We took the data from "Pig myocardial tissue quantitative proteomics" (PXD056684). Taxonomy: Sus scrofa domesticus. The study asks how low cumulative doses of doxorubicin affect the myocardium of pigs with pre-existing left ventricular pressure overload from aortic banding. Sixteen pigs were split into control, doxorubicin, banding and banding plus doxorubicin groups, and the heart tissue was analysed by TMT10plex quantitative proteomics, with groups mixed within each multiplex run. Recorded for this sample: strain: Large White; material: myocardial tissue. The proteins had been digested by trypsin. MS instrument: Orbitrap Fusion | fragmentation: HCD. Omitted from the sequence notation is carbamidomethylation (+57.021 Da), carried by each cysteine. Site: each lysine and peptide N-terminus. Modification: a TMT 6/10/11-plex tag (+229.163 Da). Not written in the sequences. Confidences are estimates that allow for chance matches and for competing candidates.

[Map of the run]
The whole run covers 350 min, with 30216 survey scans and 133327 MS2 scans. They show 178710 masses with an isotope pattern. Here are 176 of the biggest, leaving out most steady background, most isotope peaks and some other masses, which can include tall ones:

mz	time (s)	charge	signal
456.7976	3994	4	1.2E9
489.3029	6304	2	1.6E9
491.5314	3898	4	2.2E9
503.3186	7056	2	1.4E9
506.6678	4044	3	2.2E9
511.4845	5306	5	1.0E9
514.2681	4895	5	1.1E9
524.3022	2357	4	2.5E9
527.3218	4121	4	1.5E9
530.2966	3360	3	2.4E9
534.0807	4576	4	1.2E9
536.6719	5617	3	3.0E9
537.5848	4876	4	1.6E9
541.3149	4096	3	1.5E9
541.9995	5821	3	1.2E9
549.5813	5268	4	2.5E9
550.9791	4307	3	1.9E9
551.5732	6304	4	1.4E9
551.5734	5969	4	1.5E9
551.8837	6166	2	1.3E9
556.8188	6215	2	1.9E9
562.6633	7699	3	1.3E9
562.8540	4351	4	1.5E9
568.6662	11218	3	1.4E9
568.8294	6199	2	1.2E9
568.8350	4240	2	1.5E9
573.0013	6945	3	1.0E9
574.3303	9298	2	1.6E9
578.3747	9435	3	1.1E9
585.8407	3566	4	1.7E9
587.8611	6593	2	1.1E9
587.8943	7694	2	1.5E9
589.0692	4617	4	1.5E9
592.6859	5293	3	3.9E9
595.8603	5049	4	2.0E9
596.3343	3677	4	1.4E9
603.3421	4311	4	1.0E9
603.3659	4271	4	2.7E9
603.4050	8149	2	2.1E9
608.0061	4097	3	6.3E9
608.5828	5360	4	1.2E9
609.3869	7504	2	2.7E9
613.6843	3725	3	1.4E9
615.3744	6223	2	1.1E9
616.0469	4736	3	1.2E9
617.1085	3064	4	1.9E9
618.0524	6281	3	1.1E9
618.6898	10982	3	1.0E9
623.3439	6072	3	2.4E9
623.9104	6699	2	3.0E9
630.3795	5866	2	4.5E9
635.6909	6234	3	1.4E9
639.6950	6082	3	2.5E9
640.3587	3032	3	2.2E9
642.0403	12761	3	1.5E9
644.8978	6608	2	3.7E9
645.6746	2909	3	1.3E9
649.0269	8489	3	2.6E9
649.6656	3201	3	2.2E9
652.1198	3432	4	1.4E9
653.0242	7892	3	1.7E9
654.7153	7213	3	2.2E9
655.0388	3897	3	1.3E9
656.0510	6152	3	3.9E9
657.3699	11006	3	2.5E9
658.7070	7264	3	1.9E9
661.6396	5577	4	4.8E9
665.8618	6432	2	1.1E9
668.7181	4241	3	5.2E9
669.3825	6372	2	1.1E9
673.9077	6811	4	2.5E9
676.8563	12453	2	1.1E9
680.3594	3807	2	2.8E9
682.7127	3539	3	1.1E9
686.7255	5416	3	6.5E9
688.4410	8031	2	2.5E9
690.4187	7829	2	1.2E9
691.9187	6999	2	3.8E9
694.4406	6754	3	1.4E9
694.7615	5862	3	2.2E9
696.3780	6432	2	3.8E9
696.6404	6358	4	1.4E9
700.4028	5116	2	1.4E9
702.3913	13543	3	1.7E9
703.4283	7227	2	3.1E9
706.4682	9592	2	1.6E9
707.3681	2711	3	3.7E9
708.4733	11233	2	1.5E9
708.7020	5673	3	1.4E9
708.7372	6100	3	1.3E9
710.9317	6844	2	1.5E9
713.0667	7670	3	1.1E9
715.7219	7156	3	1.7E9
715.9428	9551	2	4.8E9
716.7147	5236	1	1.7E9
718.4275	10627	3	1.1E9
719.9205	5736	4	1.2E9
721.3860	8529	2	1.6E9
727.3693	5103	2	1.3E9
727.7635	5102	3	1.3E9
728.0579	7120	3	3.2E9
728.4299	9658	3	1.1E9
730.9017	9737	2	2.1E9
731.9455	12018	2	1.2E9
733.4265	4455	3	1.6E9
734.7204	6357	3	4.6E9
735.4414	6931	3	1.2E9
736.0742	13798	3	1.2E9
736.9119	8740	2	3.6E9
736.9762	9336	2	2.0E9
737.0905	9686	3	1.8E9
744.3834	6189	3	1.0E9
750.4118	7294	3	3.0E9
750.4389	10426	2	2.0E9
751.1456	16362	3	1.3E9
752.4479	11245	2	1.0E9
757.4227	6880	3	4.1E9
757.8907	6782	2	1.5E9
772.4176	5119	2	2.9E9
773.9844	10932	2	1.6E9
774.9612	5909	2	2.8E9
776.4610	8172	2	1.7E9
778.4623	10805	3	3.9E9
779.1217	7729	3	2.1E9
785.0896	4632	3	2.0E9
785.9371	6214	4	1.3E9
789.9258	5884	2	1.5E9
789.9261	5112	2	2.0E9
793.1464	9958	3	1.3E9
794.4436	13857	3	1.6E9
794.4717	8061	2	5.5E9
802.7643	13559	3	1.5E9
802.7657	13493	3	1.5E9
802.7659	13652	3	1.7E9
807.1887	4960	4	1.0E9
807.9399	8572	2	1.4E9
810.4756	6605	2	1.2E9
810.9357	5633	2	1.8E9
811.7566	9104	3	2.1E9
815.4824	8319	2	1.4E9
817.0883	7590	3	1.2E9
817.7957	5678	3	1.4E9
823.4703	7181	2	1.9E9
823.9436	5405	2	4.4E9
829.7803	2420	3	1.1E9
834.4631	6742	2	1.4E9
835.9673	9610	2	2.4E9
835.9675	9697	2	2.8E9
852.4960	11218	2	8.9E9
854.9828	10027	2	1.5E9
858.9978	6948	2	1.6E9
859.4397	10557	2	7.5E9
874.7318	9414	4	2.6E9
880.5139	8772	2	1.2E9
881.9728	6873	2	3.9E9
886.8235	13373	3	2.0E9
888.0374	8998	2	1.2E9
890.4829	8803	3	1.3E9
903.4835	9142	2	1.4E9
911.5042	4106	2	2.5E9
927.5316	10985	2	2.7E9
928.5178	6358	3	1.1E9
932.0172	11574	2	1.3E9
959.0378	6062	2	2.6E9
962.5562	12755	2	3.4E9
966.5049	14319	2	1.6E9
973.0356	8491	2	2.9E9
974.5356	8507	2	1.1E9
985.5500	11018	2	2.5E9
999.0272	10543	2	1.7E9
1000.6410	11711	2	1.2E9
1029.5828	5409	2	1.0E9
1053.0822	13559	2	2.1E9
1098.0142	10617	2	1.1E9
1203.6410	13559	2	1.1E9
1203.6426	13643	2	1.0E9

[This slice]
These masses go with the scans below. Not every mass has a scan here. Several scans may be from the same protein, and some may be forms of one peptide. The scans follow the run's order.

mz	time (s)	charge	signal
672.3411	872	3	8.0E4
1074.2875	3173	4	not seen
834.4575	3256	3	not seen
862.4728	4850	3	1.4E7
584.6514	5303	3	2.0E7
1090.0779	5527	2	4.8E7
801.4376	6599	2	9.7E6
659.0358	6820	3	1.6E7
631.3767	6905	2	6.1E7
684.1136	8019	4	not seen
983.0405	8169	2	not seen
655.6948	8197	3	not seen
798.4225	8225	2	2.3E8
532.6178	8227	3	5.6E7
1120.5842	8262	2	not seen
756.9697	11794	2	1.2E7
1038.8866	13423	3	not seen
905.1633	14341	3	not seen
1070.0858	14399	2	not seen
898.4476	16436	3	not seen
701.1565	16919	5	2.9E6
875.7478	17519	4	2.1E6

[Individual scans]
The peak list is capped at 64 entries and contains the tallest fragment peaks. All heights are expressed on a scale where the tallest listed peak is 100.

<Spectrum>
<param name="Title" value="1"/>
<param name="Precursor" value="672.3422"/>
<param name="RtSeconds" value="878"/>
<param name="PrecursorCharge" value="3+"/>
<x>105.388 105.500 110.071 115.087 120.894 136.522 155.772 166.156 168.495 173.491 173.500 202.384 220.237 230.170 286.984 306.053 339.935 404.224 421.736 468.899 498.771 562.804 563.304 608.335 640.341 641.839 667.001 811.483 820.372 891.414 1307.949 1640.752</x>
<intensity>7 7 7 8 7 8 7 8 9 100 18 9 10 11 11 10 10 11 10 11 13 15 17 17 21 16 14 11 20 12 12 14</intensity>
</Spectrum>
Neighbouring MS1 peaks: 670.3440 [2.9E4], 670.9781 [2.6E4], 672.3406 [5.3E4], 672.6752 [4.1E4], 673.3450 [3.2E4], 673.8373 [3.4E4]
Assigned peaks: 820.372: y8; 563.304: b8 2+ isotope; 641.839: b10 2+; 562.804: b8 2+; 498.771: b7 2+; 891.414: y9; 230.170: cleaved tag; 404.224: y4; 421.736: b5 2+
Peptide: RAEQQGPQASAEEAGTR
How sure: 90%
Source protein: PALM2-AKAP2 fusion (PALM2AKAP2, A0A8D0S1X6)

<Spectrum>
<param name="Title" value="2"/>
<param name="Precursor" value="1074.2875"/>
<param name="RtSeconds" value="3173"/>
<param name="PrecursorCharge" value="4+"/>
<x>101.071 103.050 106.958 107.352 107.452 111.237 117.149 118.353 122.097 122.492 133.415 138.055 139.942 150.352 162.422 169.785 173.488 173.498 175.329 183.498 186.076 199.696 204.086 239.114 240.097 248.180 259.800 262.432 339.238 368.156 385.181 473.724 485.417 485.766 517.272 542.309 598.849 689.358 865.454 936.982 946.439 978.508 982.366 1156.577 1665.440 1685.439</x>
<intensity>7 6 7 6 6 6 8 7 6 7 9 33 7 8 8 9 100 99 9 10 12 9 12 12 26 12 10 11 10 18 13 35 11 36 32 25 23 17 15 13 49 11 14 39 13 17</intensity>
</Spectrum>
Assigned peaks: 946.439: y9; 1156.577: y11; 485.766: b6 2+; 473.724: y9 2+; 517.272: y5; 542.309: b7 2+; 598.849: b8 2+; 689.358: y7; 385.181: int. QQQ; 101.071: immonium Q
Peptide: RAQQEQLLM[Oxidation]QQQQQQQQQQQQQQPLPCATPASSR picked at isotope +2
How sure: 55%
Source protein: PALM2-AKAP2 fusion (PALM2AKAP2, A0A8D0S1X6), if the peptide is right

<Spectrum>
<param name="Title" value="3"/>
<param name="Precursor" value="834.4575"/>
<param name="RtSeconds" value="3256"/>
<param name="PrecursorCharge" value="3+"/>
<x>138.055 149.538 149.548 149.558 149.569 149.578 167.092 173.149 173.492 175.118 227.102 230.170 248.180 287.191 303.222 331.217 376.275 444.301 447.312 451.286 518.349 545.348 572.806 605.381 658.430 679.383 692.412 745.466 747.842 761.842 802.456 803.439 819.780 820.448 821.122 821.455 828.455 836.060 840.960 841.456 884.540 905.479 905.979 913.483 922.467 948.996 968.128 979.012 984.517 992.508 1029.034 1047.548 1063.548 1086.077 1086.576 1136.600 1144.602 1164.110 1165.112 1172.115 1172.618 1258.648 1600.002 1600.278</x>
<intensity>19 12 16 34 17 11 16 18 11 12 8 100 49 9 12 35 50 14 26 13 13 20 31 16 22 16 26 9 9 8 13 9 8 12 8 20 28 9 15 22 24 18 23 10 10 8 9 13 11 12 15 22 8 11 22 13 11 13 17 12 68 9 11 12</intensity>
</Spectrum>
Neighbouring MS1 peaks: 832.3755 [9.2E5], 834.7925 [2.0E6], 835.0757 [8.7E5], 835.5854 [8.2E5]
Assigned peaks: 230.170: cleaved tag; 376.275: y1; 331.217: b1; 572.806: y9 2+; 828.455: parent-H2O 3+; 692.412: y5; 447.312: y2; 884.540: b6-NH3; 905.979: b16 2+ isotope; 1086.576: y20 2+ isotope; 658.430: b4; 841.456: b15 2+ isotope; 1047.548: y8; 545.348: b3; 821.455: y6; 905.479: b16 2+; 679.383: b12 2+; 605.381: y4; 840.960: b15 2+; 444.301: b2; 979.012: y18 2+; 518.349: y3; 451.286: b6 2+; 303.222: a1; 992.508: b18 2+; 1144.602: y9; 1086.077: y20 2+; 922.467: y17 2+; 1258.648: y11; 803.439: y6-H2O; 745.466: b5; 948.996: b17 2+; 1063.548: b20 2+; 227.102: int. PE
Peptide: TLTISRPASSGGPPEESSAAK
How sure: 99%
Source protein: PALM2-AKAP2 fusion (PALM2AKAP2, A0A8D0S1X6)

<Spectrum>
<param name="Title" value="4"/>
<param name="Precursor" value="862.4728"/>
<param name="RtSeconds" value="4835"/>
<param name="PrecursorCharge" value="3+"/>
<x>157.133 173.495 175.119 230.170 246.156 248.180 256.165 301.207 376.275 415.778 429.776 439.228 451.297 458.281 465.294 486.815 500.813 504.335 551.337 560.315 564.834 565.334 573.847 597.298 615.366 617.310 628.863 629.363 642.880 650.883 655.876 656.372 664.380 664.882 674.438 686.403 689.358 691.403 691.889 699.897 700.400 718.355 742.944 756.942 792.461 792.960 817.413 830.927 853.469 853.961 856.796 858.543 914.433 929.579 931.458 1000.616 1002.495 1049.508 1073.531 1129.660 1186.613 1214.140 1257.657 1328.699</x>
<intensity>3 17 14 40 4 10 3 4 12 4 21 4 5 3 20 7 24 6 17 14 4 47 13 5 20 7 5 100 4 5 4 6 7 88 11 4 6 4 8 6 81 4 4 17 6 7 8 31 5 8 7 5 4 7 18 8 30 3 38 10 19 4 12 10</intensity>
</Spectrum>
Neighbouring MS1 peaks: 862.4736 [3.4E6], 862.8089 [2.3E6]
Assigned peaks: 629.363: b8 2+; 664.882: b9 2+; 700.400: b10 2+; 565.334: b7 2+; 230.170: cleaved tag; 1073.531: y10; 1002.495: y9; 500.813: b6 2+; 429.776: b4 2+; 465.294: b5 2+; 1186.613: y11; 931.458: y8; 756.942: b11 2+; 175.119: y1; 560.315: y5; 1257.657: y12; 1129.660: b7; 1328.699: y13; 691.889: b10-NH3 2+; 817.413: y7; 1000.616: b6; 792.960: b12 2+ isotope; 856.796: parent-NH3 3+; 929.579: b5; 689.358: y6; 792.461: b12 2+; 656.372: b9-NH3 2+; 858.543: b4; 655.876: b9-H2O 2+; 246.156: y2; 301.207: b1; 914.433: y8-NH3; 256.165: int. AAL
Peptide: AKAEAAEQAALAANQESNIAR
How sure: 99%
Source protein: Junctophilin (A0A8D1KF37)

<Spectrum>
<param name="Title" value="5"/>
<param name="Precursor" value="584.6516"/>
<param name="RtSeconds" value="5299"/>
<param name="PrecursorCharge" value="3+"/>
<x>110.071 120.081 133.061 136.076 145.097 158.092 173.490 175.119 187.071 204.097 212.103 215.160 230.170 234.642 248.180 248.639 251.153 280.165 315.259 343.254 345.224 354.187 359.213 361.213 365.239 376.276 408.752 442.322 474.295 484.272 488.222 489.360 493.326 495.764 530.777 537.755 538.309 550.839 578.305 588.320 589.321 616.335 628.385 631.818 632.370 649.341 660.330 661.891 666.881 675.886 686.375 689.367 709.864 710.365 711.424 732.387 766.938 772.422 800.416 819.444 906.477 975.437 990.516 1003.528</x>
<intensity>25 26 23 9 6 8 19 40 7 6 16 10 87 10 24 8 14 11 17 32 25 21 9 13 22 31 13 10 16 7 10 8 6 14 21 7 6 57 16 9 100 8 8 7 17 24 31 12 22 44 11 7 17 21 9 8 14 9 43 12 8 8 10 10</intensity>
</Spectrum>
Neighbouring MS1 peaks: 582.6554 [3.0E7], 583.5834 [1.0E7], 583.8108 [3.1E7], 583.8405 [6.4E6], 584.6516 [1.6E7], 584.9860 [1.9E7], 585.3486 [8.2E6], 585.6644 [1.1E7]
Assigned peaks: 230.170: cleaved tag; 175.119: y1; 120.081: immonium F; 649.341: y6; 578.305: y5; 251.153: b2 2+; 495.764: b7 2+; 819.444: y8; 1003.528: y10; 990.516: b7; 732.387: b4-NH3; 616.335: b10 2+; 906.477: y9; 158.092: y1-NH3; 484.272: b2-NH3
Peptide: RDFTPSGIAGAFQR
How sure: 99%
Source protein: ATP synthase F(0) complex subunit f, mitochondrial (ATP5MF, Q95339)

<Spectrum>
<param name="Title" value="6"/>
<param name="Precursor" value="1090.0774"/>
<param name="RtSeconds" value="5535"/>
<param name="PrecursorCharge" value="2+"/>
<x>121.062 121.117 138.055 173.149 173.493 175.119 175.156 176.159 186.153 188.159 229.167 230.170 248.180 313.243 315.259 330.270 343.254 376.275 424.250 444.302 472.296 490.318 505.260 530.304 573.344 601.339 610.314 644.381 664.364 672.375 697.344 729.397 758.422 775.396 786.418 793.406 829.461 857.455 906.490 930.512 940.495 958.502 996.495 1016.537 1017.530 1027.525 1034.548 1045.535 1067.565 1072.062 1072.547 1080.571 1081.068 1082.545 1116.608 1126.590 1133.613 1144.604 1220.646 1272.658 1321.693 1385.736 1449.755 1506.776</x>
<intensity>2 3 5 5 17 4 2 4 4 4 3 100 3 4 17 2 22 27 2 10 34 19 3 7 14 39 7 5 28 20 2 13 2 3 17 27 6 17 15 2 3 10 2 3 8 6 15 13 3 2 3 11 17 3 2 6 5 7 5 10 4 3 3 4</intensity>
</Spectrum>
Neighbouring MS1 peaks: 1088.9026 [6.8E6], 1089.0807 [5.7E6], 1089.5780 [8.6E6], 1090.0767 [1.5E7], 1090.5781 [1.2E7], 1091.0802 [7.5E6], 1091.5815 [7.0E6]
Assigned peaks: 230.170: cleaved tag; 472.296: b2; 664.364: y3; 376.275: y1; 793.406: y4; 1081.068: parent-H2O 2+; 444.302: a2; 1220.646: y8; 775.396: y4-H2O
Peptide: EIWN[Deamidated]VSISVQECQK
How sure: 20%
Also possible: EIWNVSISVQ[Deamidated]ECQK (confidence 15%); EIWNVSISVQECQK picked at isotope +1 (confidence 15%)
Source protein: Mast cell expressed membrane protein 1 (A0A8D0XBG5), if the peptide is right

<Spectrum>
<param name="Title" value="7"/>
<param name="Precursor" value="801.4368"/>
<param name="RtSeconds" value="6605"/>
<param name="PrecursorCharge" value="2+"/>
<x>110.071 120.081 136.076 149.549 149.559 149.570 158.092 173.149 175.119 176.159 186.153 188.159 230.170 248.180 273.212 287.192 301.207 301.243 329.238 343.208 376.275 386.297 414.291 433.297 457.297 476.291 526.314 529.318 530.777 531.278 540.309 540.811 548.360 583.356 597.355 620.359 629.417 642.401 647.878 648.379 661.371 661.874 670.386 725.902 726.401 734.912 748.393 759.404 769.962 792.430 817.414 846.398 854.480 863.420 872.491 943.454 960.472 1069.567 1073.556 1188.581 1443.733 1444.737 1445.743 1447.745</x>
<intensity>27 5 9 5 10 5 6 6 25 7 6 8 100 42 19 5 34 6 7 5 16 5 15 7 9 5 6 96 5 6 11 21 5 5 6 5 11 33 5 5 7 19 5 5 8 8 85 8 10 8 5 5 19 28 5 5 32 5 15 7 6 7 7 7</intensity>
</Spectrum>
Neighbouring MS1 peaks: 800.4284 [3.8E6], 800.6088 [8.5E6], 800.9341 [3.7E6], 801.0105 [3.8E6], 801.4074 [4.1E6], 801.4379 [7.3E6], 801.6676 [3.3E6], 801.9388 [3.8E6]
Assigned peaks: 230.170: cleaved tag; 529.318: b3; 748.393: y8; 301.207: b1; 642.401: b4; 960.472: y10; 863.420: y9; 175.119: y1; 273.212: a1; 854.480: b6; 1073.556: y11; 414.291: b2; 792.430: parent-H2O 2+; 1188.581: y12; 158.092: y1-NH3; 846.398: y9-NH3; 1069.567: b9; 386.297: a2; 943.454: y10-NH3
Peptide: AIDLPN[Deamidated]GASLSSAR
How sure: 99%
Source protein: sn-1-specific diacylglycerol lipase ABHD11 (A0A8D0ZIS6)

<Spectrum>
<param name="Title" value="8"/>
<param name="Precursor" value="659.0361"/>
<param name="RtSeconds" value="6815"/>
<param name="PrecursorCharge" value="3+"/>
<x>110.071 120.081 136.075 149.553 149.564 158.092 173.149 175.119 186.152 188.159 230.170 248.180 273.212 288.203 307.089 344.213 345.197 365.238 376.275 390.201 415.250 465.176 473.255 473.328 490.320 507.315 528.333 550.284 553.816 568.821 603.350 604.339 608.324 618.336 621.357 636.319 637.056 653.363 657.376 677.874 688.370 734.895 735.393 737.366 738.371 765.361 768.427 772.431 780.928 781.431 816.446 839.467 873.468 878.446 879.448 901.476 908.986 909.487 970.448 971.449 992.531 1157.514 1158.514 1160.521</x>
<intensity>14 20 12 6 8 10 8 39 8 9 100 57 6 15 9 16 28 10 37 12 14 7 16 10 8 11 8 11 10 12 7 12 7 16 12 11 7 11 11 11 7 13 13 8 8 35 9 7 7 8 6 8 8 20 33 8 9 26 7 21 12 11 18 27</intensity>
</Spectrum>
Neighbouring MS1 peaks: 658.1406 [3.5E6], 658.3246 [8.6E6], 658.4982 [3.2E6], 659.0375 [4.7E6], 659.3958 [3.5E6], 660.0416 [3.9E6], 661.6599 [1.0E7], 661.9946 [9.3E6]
Assigned peaks: no assignments
Peptide: no peptide assigned

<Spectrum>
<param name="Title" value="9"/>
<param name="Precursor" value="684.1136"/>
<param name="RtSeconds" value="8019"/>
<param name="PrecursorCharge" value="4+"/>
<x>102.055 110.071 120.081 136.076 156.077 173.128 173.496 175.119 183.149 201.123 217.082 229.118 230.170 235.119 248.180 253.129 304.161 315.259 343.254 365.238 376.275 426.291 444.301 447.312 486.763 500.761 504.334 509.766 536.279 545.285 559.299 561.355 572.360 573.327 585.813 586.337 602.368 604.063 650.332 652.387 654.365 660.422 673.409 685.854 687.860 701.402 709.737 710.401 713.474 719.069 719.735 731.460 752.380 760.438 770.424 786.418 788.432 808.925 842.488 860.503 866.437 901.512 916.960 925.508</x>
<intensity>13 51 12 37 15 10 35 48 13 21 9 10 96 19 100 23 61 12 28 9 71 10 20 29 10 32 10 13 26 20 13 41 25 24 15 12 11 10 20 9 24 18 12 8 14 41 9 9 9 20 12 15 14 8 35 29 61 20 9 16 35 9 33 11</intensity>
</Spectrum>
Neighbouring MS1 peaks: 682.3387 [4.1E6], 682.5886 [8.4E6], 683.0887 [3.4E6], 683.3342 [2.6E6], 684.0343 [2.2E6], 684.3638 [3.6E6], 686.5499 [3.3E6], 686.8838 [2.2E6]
Assigned peaks: no assignments
Peptide: no confident match

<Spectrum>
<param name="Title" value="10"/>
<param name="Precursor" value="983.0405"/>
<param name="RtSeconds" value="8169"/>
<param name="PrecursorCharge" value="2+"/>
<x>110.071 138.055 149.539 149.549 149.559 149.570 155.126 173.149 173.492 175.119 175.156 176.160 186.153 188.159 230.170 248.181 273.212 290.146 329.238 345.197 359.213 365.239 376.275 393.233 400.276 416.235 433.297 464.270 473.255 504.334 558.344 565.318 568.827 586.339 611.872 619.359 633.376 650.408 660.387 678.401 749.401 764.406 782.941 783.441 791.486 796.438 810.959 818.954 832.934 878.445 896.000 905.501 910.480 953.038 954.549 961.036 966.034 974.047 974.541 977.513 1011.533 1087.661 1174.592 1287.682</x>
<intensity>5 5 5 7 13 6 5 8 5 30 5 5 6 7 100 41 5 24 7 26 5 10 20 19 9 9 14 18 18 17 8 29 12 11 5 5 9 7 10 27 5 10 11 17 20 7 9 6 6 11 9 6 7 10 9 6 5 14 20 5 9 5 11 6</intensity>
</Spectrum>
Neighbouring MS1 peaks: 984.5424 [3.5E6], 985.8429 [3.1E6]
Assigned peaks: 230.170: cleaved tag; 565.318: b3; 678.401: b4; 376.275: y1; 791.486: b5; 393.233: b1; 464.270: b2; 504.334: y3; 433.297: y2; 1174.592: y8; 365.239: a1; 660.387: b4-H2O; 954.549: b6; 1011.533: y7; 633.376: y4; 910.480: y6; 796.438: y5; 650.408: a4; 1287.682: y9
Peptide: YATLIYTNYEAGK
How sure: 99%
Source protein: Glutathione S-transferase P (GSTP1, P80031)

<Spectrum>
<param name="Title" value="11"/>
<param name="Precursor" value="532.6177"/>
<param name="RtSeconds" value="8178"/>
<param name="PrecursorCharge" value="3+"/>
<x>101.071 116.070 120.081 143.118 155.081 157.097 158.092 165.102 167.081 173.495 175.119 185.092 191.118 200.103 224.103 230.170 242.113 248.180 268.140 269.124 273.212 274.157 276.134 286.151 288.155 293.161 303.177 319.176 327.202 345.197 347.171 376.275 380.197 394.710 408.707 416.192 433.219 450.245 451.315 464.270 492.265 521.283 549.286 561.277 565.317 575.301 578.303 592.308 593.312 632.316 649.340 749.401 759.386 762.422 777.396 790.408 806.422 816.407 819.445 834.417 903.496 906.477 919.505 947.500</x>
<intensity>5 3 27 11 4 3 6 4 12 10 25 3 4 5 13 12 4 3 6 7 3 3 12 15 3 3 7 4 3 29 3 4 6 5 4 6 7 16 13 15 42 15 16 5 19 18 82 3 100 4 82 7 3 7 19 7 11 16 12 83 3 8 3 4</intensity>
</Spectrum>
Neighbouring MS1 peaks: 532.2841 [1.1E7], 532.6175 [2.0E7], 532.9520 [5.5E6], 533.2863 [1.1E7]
Relative to scan 5, this peptide measures about 156.10 Da lighter. The peaks in common include scan 5's y1, y5, y6, y8 and y9. Shifted by that mass: that scan's b7 to 834.417 (b6 here).
Assigned peaks: 593.312: b3; 834.417: b6; 649.340: y6; 578.303: y5; 492.265: b2; 345.197: b1; 120.081: immonium F; 175.119: y1; 565.317: a3; 777.396: b5; 575.301: b3-H2O; 450.245: y3; 816.407: b6-H2O; 464.270: a2; 521.283: y4; 286.151: y2-NH3; 224.103: int. PSG-H2O; 276.134: int. FQ; 167.081: int. PS-H2O; 819.445: y8; 230.170: cleaved tag; 806.422: a6; 906.477: y9; 433.219: y3-NH3; 762.422: y7; 303.177: y2; 749.401: a5; 158.092: y1-NH3; 561.277: y5-NH3; 200.103: int. AGA; 101.071: immonium Q; 242.113: int. PSG; 632.316: y6-NH3; 947.500: b7; 759.386: b5-H2O; 919.505: a7; 157.097: int. PS-CO; 347.171: int. AFQ; 185.092: int. PS
Peptide: DFTPSGIAGAFQR
How sure: 99%
Source protein: ATP synthase F(0) complex subunit f, mitochondrial (ATP5MF, Q95339)

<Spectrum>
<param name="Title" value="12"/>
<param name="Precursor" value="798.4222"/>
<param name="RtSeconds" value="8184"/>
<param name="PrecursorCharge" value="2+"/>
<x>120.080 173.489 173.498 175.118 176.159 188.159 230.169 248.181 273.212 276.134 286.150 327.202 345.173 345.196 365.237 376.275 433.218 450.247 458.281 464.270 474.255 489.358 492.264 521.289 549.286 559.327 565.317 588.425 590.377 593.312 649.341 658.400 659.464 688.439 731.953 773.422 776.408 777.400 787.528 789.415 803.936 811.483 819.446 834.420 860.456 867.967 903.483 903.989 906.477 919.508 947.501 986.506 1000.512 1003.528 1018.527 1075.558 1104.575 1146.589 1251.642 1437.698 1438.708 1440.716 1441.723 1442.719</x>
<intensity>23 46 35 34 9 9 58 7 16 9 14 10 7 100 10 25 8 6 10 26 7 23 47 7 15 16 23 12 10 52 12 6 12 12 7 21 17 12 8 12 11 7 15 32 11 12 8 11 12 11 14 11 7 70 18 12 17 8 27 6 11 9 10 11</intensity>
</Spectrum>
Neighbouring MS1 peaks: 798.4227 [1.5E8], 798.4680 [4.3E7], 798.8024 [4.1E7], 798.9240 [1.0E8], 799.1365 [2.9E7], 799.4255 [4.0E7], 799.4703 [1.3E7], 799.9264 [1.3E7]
Same neutral mass as scan 11, in a different charge state and at about the same time. Shared peaks include that scan's b5, b6, b7, y1, y3, y6, y8 and y9.
Assigned peaks: 345.196: b1; 1003.528: y10; 230.169: cleaved tag; 593.312: b3; 492.264: b2; 175.118: y1; 834.420: b6; 1251.642: y12; 464.270: a2; 120.080: immonium F; 565.317: a3; 1104.575: y11; 819.446: y8; 947.501: b7; 286.150: y2-NH3; 649.341: y6; 1075.558: b9; 789.415: parent-H2O 2+; 777.400: b5; 906.477: y9; 919.508: a7; 986.506: y10-NH3; 276.134: int. FQ; 1146.589: b10; 433.218: y3-NH3; 474.255: b2-H2O; 450.247: y3
Peptide: DFTPSGIAGAFQR
How sure: 99%
Source protein: ATP synthase F(0) complex subunit f, mitochondrial (ATP5MF, Q95339)

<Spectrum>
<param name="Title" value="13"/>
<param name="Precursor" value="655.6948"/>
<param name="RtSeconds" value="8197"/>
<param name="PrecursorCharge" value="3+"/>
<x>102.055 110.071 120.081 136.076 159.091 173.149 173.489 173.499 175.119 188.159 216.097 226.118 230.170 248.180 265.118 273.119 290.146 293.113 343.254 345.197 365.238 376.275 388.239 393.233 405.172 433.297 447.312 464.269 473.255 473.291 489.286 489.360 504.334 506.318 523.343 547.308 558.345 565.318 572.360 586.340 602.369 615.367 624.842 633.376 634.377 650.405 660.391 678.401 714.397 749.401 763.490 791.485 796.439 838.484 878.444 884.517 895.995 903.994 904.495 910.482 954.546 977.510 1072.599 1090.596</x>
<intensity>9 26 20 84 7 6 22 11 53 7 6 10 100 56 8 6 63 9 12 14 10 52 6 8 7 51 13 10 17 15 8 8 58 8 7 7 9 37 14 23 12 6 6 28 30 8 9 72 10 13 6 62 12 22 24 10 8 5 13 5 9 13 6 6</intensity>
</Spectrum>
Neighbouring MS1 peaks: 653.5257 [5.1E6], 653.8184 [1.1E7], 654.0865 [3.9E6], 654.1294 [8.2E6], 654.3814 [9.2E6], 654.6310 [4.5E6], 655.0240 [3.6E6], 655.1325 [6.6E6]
Same neutral mass as scan 10, at another charge and at about the same time. Shared peaks include scan 10's b5, b6, y1, y2, y3, y4, y5 and y6.
Assigned peaks: 230.170: cleaved tag; 136.076: immonium Y; 678.401: b4; 791.485: b5; 504.334: y3; 376.275: y1; 433.297: y2; 565.318: b3; 633.376: y4; 796.439: y5; 365.238: a1; 464.269: b2; 102.055: immonium E; 293.113: int. YE; 660.391: b4-H2O; 954.546: b6; 393.233: b1; 650.405: a4; 265.118: int. YT; 547.308: b3-H2O; 216.097: int. TN; 615.367: y4-H2O; 763.490: a5; 910.482: y6
Peptide: YATLIYTNYEAGK
How sure: 99%
Source protein: Glutathione S-transferase P (GSTP1, P80031)
Looks chimeric with: DAGIYEVILKDDR/3 at m/z 655.71, with 175.119: y1; 290.146: y2; 405.172: y3; 473.255: b3; 586.340: b4; 749.401: b5; 878.444: b6; 977.510: b7; 1090.596: b8

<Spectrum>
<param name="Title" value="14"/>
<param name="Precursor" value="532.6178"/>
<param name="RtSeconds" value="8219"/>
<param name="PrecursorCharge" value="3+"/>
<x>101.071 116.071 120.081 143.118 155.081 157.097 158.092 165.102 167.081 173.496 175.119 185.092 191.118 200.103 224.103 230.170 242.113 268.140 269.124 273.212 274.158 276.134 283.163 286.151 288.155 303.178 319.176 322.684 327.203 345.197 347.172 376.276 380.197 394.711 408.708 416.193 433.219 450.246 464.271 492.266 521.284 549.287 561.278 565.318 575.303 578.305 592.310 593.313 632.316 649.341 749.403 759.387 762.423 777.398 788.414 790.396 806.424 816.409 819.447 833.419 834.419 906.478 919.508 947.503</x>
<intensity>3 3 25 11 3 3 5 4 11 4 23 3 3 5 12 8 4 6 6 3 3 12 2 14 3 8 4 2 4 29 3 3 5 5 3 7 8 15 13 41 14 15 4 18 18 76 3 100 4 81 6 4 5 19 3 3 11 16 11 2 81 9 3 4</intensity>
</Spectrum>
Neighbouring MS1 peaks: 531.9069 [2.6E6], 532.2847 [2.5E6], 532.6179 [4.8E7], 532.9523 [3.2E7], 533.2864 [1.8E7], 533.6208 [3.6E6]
The same precursor as scan 11. The peaks in common include that scan's y2, y3, y4, y5, y6, y7, y8 and y9.
Assigned peaks: 593.313: b3; 834.419: b6; 649.341: y6; 578.305: y5; 492.266: b2; 345.197: b1; 120.081: immonium F; 175.119: y1; 777.398: b5; 575.303: b3-H2O; 565.318: a3; 816.409: b6-H2O; 450.246: y3; 286.151: y2-NH3; 521.284: y4; 464.271: a2; 276.134: int. FQ; 224.103: int. PSG-H2O; 819.447: y8; 806.424: a6; 167.081: int. PS-H2O; 906.478: y9; 230.170: cleaved tag; 433.219: y3-NH3; 303.178: y2; 749.403: a5; 158.092: y1-NH3; 200.103: int. AGA; 762.423: y7; 242.113: int. PSG; 759.387: b5-H2O; 632.316: y6-NH3; 947.503: b7; 561.278: y5-NH3; 347.172: int. AFQ; 157.097: int. PS-CO; 101.071: immonium Q; 919.508: a7; 185.092: int. PS
Peptide: DFTPSGIAGAFQR
How sure: 99%
Source protein: ATP synthase F(0) complex subunit f, mitochondrial (ATP5MF, Q95339)

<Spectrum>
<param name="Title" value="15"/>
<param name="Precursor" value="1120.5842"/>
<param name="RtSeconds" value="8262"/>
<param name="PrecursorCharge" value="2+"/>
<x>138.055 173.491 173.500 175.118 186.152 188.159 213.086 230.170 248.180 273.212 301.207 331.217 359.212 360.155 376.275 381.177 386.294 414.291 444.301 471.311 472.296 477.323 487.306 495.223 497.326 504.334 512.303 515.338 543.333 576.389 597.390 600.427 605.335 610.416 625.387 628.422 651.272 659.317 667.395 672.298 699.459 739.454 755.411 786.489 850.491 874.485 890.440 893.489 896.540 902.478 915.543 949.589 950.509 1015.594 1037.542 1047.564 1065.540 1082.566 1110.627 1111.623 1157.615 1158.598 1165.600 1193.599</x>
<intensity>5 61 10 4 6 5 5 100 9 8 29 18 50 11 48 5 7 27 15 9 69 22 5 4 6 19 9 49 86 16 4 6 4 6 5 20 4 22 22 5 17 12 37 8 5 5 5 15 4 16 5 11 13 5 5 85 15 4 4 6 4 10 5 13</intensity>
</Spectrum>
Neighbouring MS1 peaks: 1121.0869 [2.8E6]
Assigned peaks: 230.170: cleaved tag; 543.333: b3; 1047.564: y7; 472.296: b2; 359.212: b1; 515.338: a3; 376.275: y1; 755.411: b5; 667.395: y3; 504.334: y2; 331.217: a1; 902.478: b6; 444.301: a2; 1065.540: b7; 893.489: y5; 1193.599: b8; 950.509: y6; 360.155: int. PDF; 1158.598: y8-NH3; 487.306: y2-NH3; 381.177: int. PGPE; 1165.600: a8; 672.298: int. PGPEYQ; 213.086: int. PD; 1037.542: a7; 874.485: a6; 651.272: int. PDFYQ; 1157.615: y8-H2O
Peptide: ELAPDFYQPGPEYQK
How sure: 99%
Source protein: Junctophilin (A0A8D1KF37)
Looks chimeric with: AITIASQTNCPLYVTK/2 at m/z 1119.63, with 414.291: b2; 477.323: y2; 576.389: y3; 628.422: b4; 699.459: b5; 739.454: y4; 786.489: b6; 949.589: y6; 1015.594: b8

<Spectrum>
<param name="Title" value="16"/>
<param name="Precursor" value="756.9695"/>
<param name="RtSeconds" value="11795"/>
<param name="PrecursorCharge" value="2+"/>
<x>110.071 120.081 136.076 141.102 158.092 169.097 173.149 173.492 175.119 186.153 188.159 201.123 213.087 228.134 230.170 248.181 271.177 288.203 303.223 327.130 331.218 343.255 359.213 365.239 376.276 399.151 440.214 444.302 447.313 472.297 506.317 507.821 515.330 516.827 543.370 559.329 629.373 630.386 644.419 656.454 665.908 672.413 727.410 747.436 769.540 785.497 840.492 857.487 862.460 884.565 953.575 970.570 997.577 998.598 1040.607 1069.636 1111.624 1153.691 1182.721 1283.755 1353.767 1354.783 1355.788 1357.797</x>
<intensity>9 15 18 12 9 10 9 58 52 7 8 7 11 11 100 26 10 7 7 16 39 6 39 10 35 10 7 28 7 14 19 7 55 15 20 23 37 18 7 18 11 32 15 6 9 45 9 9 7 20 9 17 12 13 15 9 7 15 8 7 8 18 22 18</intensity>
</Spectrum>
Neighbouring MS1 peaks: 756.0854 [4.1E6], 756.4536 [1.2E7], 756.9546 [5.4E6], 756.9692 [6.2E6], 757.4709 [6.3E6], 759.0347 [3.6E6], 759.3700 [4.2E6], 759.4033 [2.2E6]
Assigned peaks: 230.170: cleaved tag; 515.330: y4; 175.119: y1; 331.218: b1; 629.373: y5; 444.302: b2; 884.565: b6; 543.370: b3; 656.454: b4; 970.570: y8; 271.177: y2-NH3; 158.092: y1-NH3; 1069.636: y9; 857.487: y7; 769.540: b5; 1182.721: y10; 303.223: a1; 288.203: y2
Peptide: TLVLLDNLNLR
How sure: 99%
Source protein: Dolichyl-diphosphooligosaccharide--protein glycosyltransferase 48 kDa subunit (DDOST, Q29381)
Looks chimeric with: EISLLPDNLLR/2 at m/z 756.45, with 472.297: b2; 559.329: b3; 672.413: b4; 727.410: y6; 785.497: b5; 840.492: y7; 953.575: y8; 997.577: b7; 1040.607: y9; 1111.624: b8; 1153.691: y10

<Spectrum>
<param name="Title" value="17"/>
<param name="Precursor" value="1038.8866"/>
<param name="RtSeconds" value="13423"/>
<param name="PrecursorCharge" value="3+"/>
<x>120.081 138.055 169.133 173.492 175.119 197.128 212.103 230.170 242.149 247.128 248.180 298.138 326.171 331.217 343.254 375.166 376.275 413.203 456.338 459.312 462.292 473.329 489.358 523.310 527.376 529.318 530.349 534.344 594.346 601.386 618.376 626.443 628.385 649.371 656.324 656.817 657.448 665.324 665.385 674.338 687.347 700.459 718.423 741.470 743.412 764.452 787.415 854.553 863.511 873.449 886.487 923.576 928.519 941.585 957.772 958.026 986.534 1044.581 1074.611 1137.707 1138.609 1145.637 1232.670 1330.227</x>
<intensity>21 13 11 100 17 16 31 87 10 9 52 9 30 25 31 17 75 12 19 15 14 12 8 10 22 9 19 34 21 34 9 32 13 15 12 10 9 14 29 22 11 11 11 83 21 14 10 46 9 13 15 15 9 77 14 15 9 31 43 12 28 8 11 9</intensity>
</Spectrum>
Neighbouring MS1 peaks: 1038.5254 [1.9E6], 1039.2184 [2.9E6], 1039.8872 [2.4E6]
Assigned peaks: 230.170: cleaved tag; 741.470: b5; 941.585: b7; 376.275: y1; 854.553: b6; 1074.611: y8-CH4SO; 601.386: y4-CH4SO; 626.443: b4; 343.254: b1; 326.171: int. PVE; 665.385: y4; 1138.609: y8; 527.376: b3; 594.346: y3; 120.081: immonium F; 530.349: y3-CH4SO; 456.338: b2; 375.166: int. PNY; 459.312: y2-CH4SO; 923.576: b7-H2O; 764.452: y5; 1137.707: b9; 413.203: int. DISP; 700.459: y5-CH4SO; 523.310: y2; 242.149: int. VAA
Peptide: LIAVDISPVESTSSSNFPNYVAAM[Oxidation]K
How sure: 99%
Source protein: sn-1-specific diacylglycerol lipase ABHD11 (A0A8D0ZIS6)
Looks chimeric with: AEVVDQQDNTLSLQLSTPASAPIGLYR/3 at m/z 1039.22, with 175.119: y1; 529.318: b3; 628.385: b4; 718.423: y6; 743.412: b5; 1044.581: y10; 1145.637: y11; 1232.670: y12

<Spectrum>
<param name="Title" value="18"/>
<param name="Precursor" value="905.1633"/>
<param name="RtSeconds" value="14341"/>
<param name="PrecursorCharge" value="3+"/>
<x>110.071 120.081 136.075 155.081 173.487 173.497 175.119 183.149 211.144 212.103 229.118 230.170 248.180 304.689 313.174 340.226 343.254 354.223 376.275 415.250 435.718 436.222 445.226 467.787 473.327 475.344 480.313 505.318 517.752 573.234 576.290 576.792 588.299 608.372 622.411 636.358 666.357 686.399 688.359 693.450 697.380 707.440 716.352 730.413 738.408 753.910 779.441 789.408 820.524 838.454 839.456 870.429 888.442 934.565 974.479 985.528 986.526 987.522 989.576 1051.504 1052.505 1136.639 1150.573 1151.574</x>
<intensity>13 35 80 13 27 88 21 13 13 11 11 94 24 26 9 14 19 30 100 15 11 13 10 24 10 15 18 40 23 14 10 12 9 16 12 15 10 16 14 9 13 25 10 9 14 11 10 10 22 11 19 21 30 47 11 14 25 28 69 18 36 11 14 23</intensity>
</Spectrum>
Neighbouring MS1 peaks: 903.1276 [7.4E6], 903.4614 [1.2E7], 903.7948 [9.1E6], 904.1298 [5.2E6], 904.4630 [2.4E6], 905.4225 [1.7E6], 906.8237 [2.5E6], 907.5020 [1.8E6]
Assigned peaks: 230.170: cleaved tag; 136.075: immonium Y; 989.576: y9; 934.565: b6; 120.081: immonium F; 354.223: b4 2+; 304.689: b3 2+; 707.440: b4; 467.787: b6 2+; 820.524: b5; 175.119: y1; 343.254: b1; 480.313: b2; 608.372: b3; 573.234: int. PSCLD; 110.071: immonium H; 1136.639: y10; 666.357: y6; 779.441: y7
Peptide: IHQVLNPSCLDAFPLLSAYVAR
How sure: 99%
Source protein: Glutathione S-transferase P (GSTP1, P80031)

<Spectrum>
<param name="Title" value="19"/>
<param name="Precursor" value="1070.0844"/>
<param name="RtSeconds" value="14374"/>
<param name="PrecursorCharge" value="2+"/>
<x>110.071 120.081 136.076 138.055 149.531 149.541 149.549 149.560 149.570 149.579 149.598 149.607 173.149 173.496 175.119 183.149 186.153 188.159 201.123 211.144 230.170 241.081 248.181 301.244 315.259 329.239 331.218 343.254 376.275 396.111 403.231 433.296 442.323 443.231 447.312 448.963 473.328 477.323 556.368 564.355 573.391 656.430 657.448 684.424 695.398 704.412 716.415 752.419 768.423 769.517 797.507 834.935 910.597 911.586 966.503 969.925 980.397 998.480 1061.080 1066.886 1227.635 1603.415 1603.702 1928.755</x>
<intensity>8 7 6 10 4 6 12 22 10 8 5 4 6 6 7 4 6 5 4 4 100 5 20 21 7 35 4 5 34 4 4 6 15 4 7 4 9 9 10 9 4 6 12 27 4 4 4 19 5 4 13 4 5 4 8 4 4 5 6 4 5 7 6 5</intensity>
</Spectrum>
Assigned peaks: no assignments
Peptide: not identified
A peptide near this m/z would explain some peaks: VINQILTEMDGMSTK/2 at m/z 1069.59, with 376.275: y1; 442.323: b2; 477.323: y2; 556.368: b3; 564.355: y3; 684.424: b4; 695.398: y4; 752.419: y5; 797.507: b5; 910.597: b6; 998.480: y7

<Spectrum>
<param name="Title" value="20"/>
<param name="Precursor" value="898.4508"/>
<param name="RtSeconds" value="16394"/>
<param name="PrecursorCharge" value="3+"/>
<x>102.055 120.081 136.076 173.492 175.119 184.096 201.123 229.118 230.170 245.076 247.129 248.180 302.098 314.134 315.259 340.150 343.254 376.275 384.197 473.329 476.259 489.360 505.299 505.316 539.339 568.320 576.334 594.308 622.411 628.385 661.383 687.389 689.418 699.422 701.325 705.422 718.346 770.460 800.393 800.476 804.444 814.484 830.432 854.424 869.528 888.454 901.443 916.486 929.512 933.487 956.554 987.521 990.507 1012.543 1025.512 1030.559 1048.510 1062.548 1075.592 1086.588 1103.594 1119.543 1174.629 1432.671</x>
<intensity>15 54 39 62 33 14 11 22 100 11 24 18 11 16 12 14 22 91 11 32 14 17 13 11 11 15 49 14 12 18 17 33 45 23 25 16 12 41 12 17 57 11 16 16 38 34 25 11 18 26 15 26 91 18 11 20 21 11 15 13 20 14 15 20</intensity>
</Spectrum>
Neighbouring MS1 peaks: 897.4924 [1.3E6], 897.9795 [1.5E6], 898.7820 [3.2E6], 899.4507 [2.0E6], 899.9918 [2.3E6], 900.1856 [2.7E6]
Assigned peaks: 230.170: cleaved tag; 990.507: b8; 804.444: b6; 120.081: immonium F; 576.334: b4; 689.418: b5; 136.076: immonium Y; 175.119: y1; 933.487: b7; 701.325: y5; 901.443: y7; 1048.510: y8; 1432.671: y12; 1103.594: b9; 314.134: int. PTD; 102.055: immonium E; 1174.629: b10; 1075.592: a9; 1119.543: y9; 505.299: b3; 800.393: y6; 302.098: int. DEG
Peptide: AGFALDEGLASPTDAFTVFYSER
How sure: 99%
Source protein: Aminoacylase-1 (ACY1, P37111)

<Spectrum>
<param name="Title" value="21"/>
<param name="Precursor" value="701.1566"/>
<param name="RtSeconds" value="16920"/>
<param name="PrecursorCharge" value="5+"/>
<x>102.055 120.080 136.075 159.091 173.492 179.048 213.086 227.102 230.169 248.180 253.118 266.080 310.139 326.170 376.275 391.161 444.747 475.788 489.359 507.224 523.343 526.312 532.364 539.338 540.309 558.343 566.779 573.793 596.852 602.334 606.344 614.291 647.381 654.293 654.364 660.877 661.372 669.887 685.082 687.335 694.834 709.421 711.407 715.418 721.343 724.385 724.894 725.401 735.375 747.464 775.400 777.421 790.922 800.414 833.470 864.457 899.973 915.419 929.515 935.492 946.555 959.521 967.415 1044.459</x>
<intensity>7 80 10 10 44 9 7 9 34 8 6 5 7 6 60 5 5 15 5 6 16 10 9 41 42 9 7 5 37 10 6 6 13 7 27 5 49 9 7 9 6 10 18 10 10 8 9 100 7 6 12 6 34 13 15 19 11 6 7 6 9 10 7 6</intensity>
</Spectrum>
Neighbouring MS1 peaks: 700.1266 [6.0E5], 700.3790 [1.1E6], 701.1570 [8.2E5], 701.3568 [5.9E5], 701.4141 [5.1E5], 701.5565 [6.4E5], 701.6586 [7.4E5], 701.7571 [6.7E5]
Assigned peaks: no assignments
Peptide: no peptide assigned

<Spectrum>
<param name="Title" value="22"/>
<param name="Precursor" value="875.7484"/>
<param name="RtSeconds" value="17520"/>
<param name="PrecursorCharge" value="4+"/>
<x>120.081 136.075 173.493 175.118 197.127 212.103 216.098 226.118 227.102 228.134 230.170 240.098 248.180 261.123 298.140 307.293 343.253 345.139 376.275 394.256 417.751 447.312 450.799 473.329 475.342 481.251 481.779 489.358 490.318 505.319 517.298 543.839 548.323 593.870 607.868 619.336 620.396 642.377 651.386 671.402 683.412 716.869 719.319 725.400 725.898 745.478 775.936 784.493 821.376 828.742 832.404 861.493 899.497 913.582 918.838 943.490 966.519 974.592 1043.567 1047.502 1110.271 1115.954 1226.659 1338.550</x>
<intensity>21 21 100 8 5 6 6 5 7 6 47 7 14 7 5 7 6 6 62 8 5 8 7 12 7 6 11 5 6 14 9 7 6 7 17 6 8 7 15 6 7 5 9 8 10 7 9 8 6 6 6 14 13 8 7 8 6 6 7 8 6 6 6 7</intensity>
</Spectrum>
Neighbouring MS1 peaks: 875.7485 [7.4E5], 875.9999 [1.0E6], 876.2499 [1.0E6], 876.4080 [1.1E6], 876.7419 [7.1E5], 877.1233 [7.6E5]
Assigned peaks: no assignments
Peptide: unidentified

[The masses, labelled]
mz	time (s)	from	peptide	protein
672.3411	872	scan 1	RAEQQGPQASAEEAGTR	PALM2AKAP2
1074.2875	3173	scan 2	RAQQEQLLM[Oxidation]QQQQQQQQQQQQQQPLPCATPASSR picked at isotope +2 (uncertain)	PALM2AKAP2, if the peptide is right
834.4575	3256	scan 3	TLTISRPASSGGPPEESSAAK	PALM2AKAP2
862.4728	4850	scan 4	AKAEAAEQAALAANQESNIAR	Junctophilin (A0A8D1KF37)
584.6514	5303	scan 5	RDFTPSGIAGAFQR	ATP5MF
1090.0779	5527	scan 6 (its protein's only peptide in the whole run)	EIWN[Deamidated]VSISVQECQK (only a guess)	Mast cell expressed membrane protein 1 (A0A8D0XBG5), if the peptide is right (rests on one peptide)
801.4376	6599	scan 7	AIDLPN[Deamidated]GASLSSAR	sn-1-specific diacylglycerol lipase ABHD11 (A0A8D0ZIS6)
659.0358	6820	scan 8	unlabelled	-
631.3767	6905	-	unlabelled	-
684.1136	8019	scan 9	unlabelled	-
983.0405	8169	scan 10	YATLIYTNYEAGK	GSTP1
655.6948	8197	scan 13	YATLIYTNYEAGK	GSTP1
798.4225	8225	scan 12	DFTPSGIAGAFQR	ATP5MF
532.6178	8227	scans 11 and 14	DFTPSGIAGAFQR	ATP5MF
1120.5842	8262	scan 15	ELAPDFYQPGPEYQK	Junctophilin (A0A8D1KF37)
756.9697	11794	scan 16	TLVLLDNLNLR	DDOST
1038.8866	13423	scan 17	LIAVDISPVESTSSSNFPNYVAAM[Oxidation]K	sn-1-specific diacylglycerol lipase ABHD11 (A0A8D0ZIS6)
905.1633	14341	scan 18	IHQVLNPSCLDAFPLLSAYVAR	GSTP1
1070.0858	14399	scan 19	unlabelled	-
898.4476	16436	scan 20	AGFALDEGLASPTDAFTVFYSER	ACY1
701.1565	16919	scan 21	unlabelled	-
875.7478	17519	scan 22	unlabelled	-

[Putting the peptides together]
- Scans 1 and 3: 2 peptides of PALM2-AKAP2 fusion (PALM2AKAP2, A0A8D0S1X6). These scans cover residues 834-854 and 1065-1081 of its 1343 residues. Scan 2 may belong here too.
- Scans 4 and 15: 2 peptides of Junctophilin (A0A8D1KF37). These scans cover residues 393-413 and 418-432 of its 692 residues.
- Scans 5, 11, 12 and 14: 2 peptides of ATP synthase F(0) complex subunit f, mitochondrial (ATP5MF, Q95339). These scans cover residues 27-40 of its 88 residues.
- Scans 7 and 17: 2 peptides of sn-1-specific diacylglycerol lipase ABHD11 (A0A8D0ZIS6). These scans cover residues 157-195 of its 311 residues.
- Scans 10, 13 and 18: 2 peptides of Glutathione S-transferase P (GSTP1, P80031). These scans cover residues 101-113 and 159-180 of its 207 residues.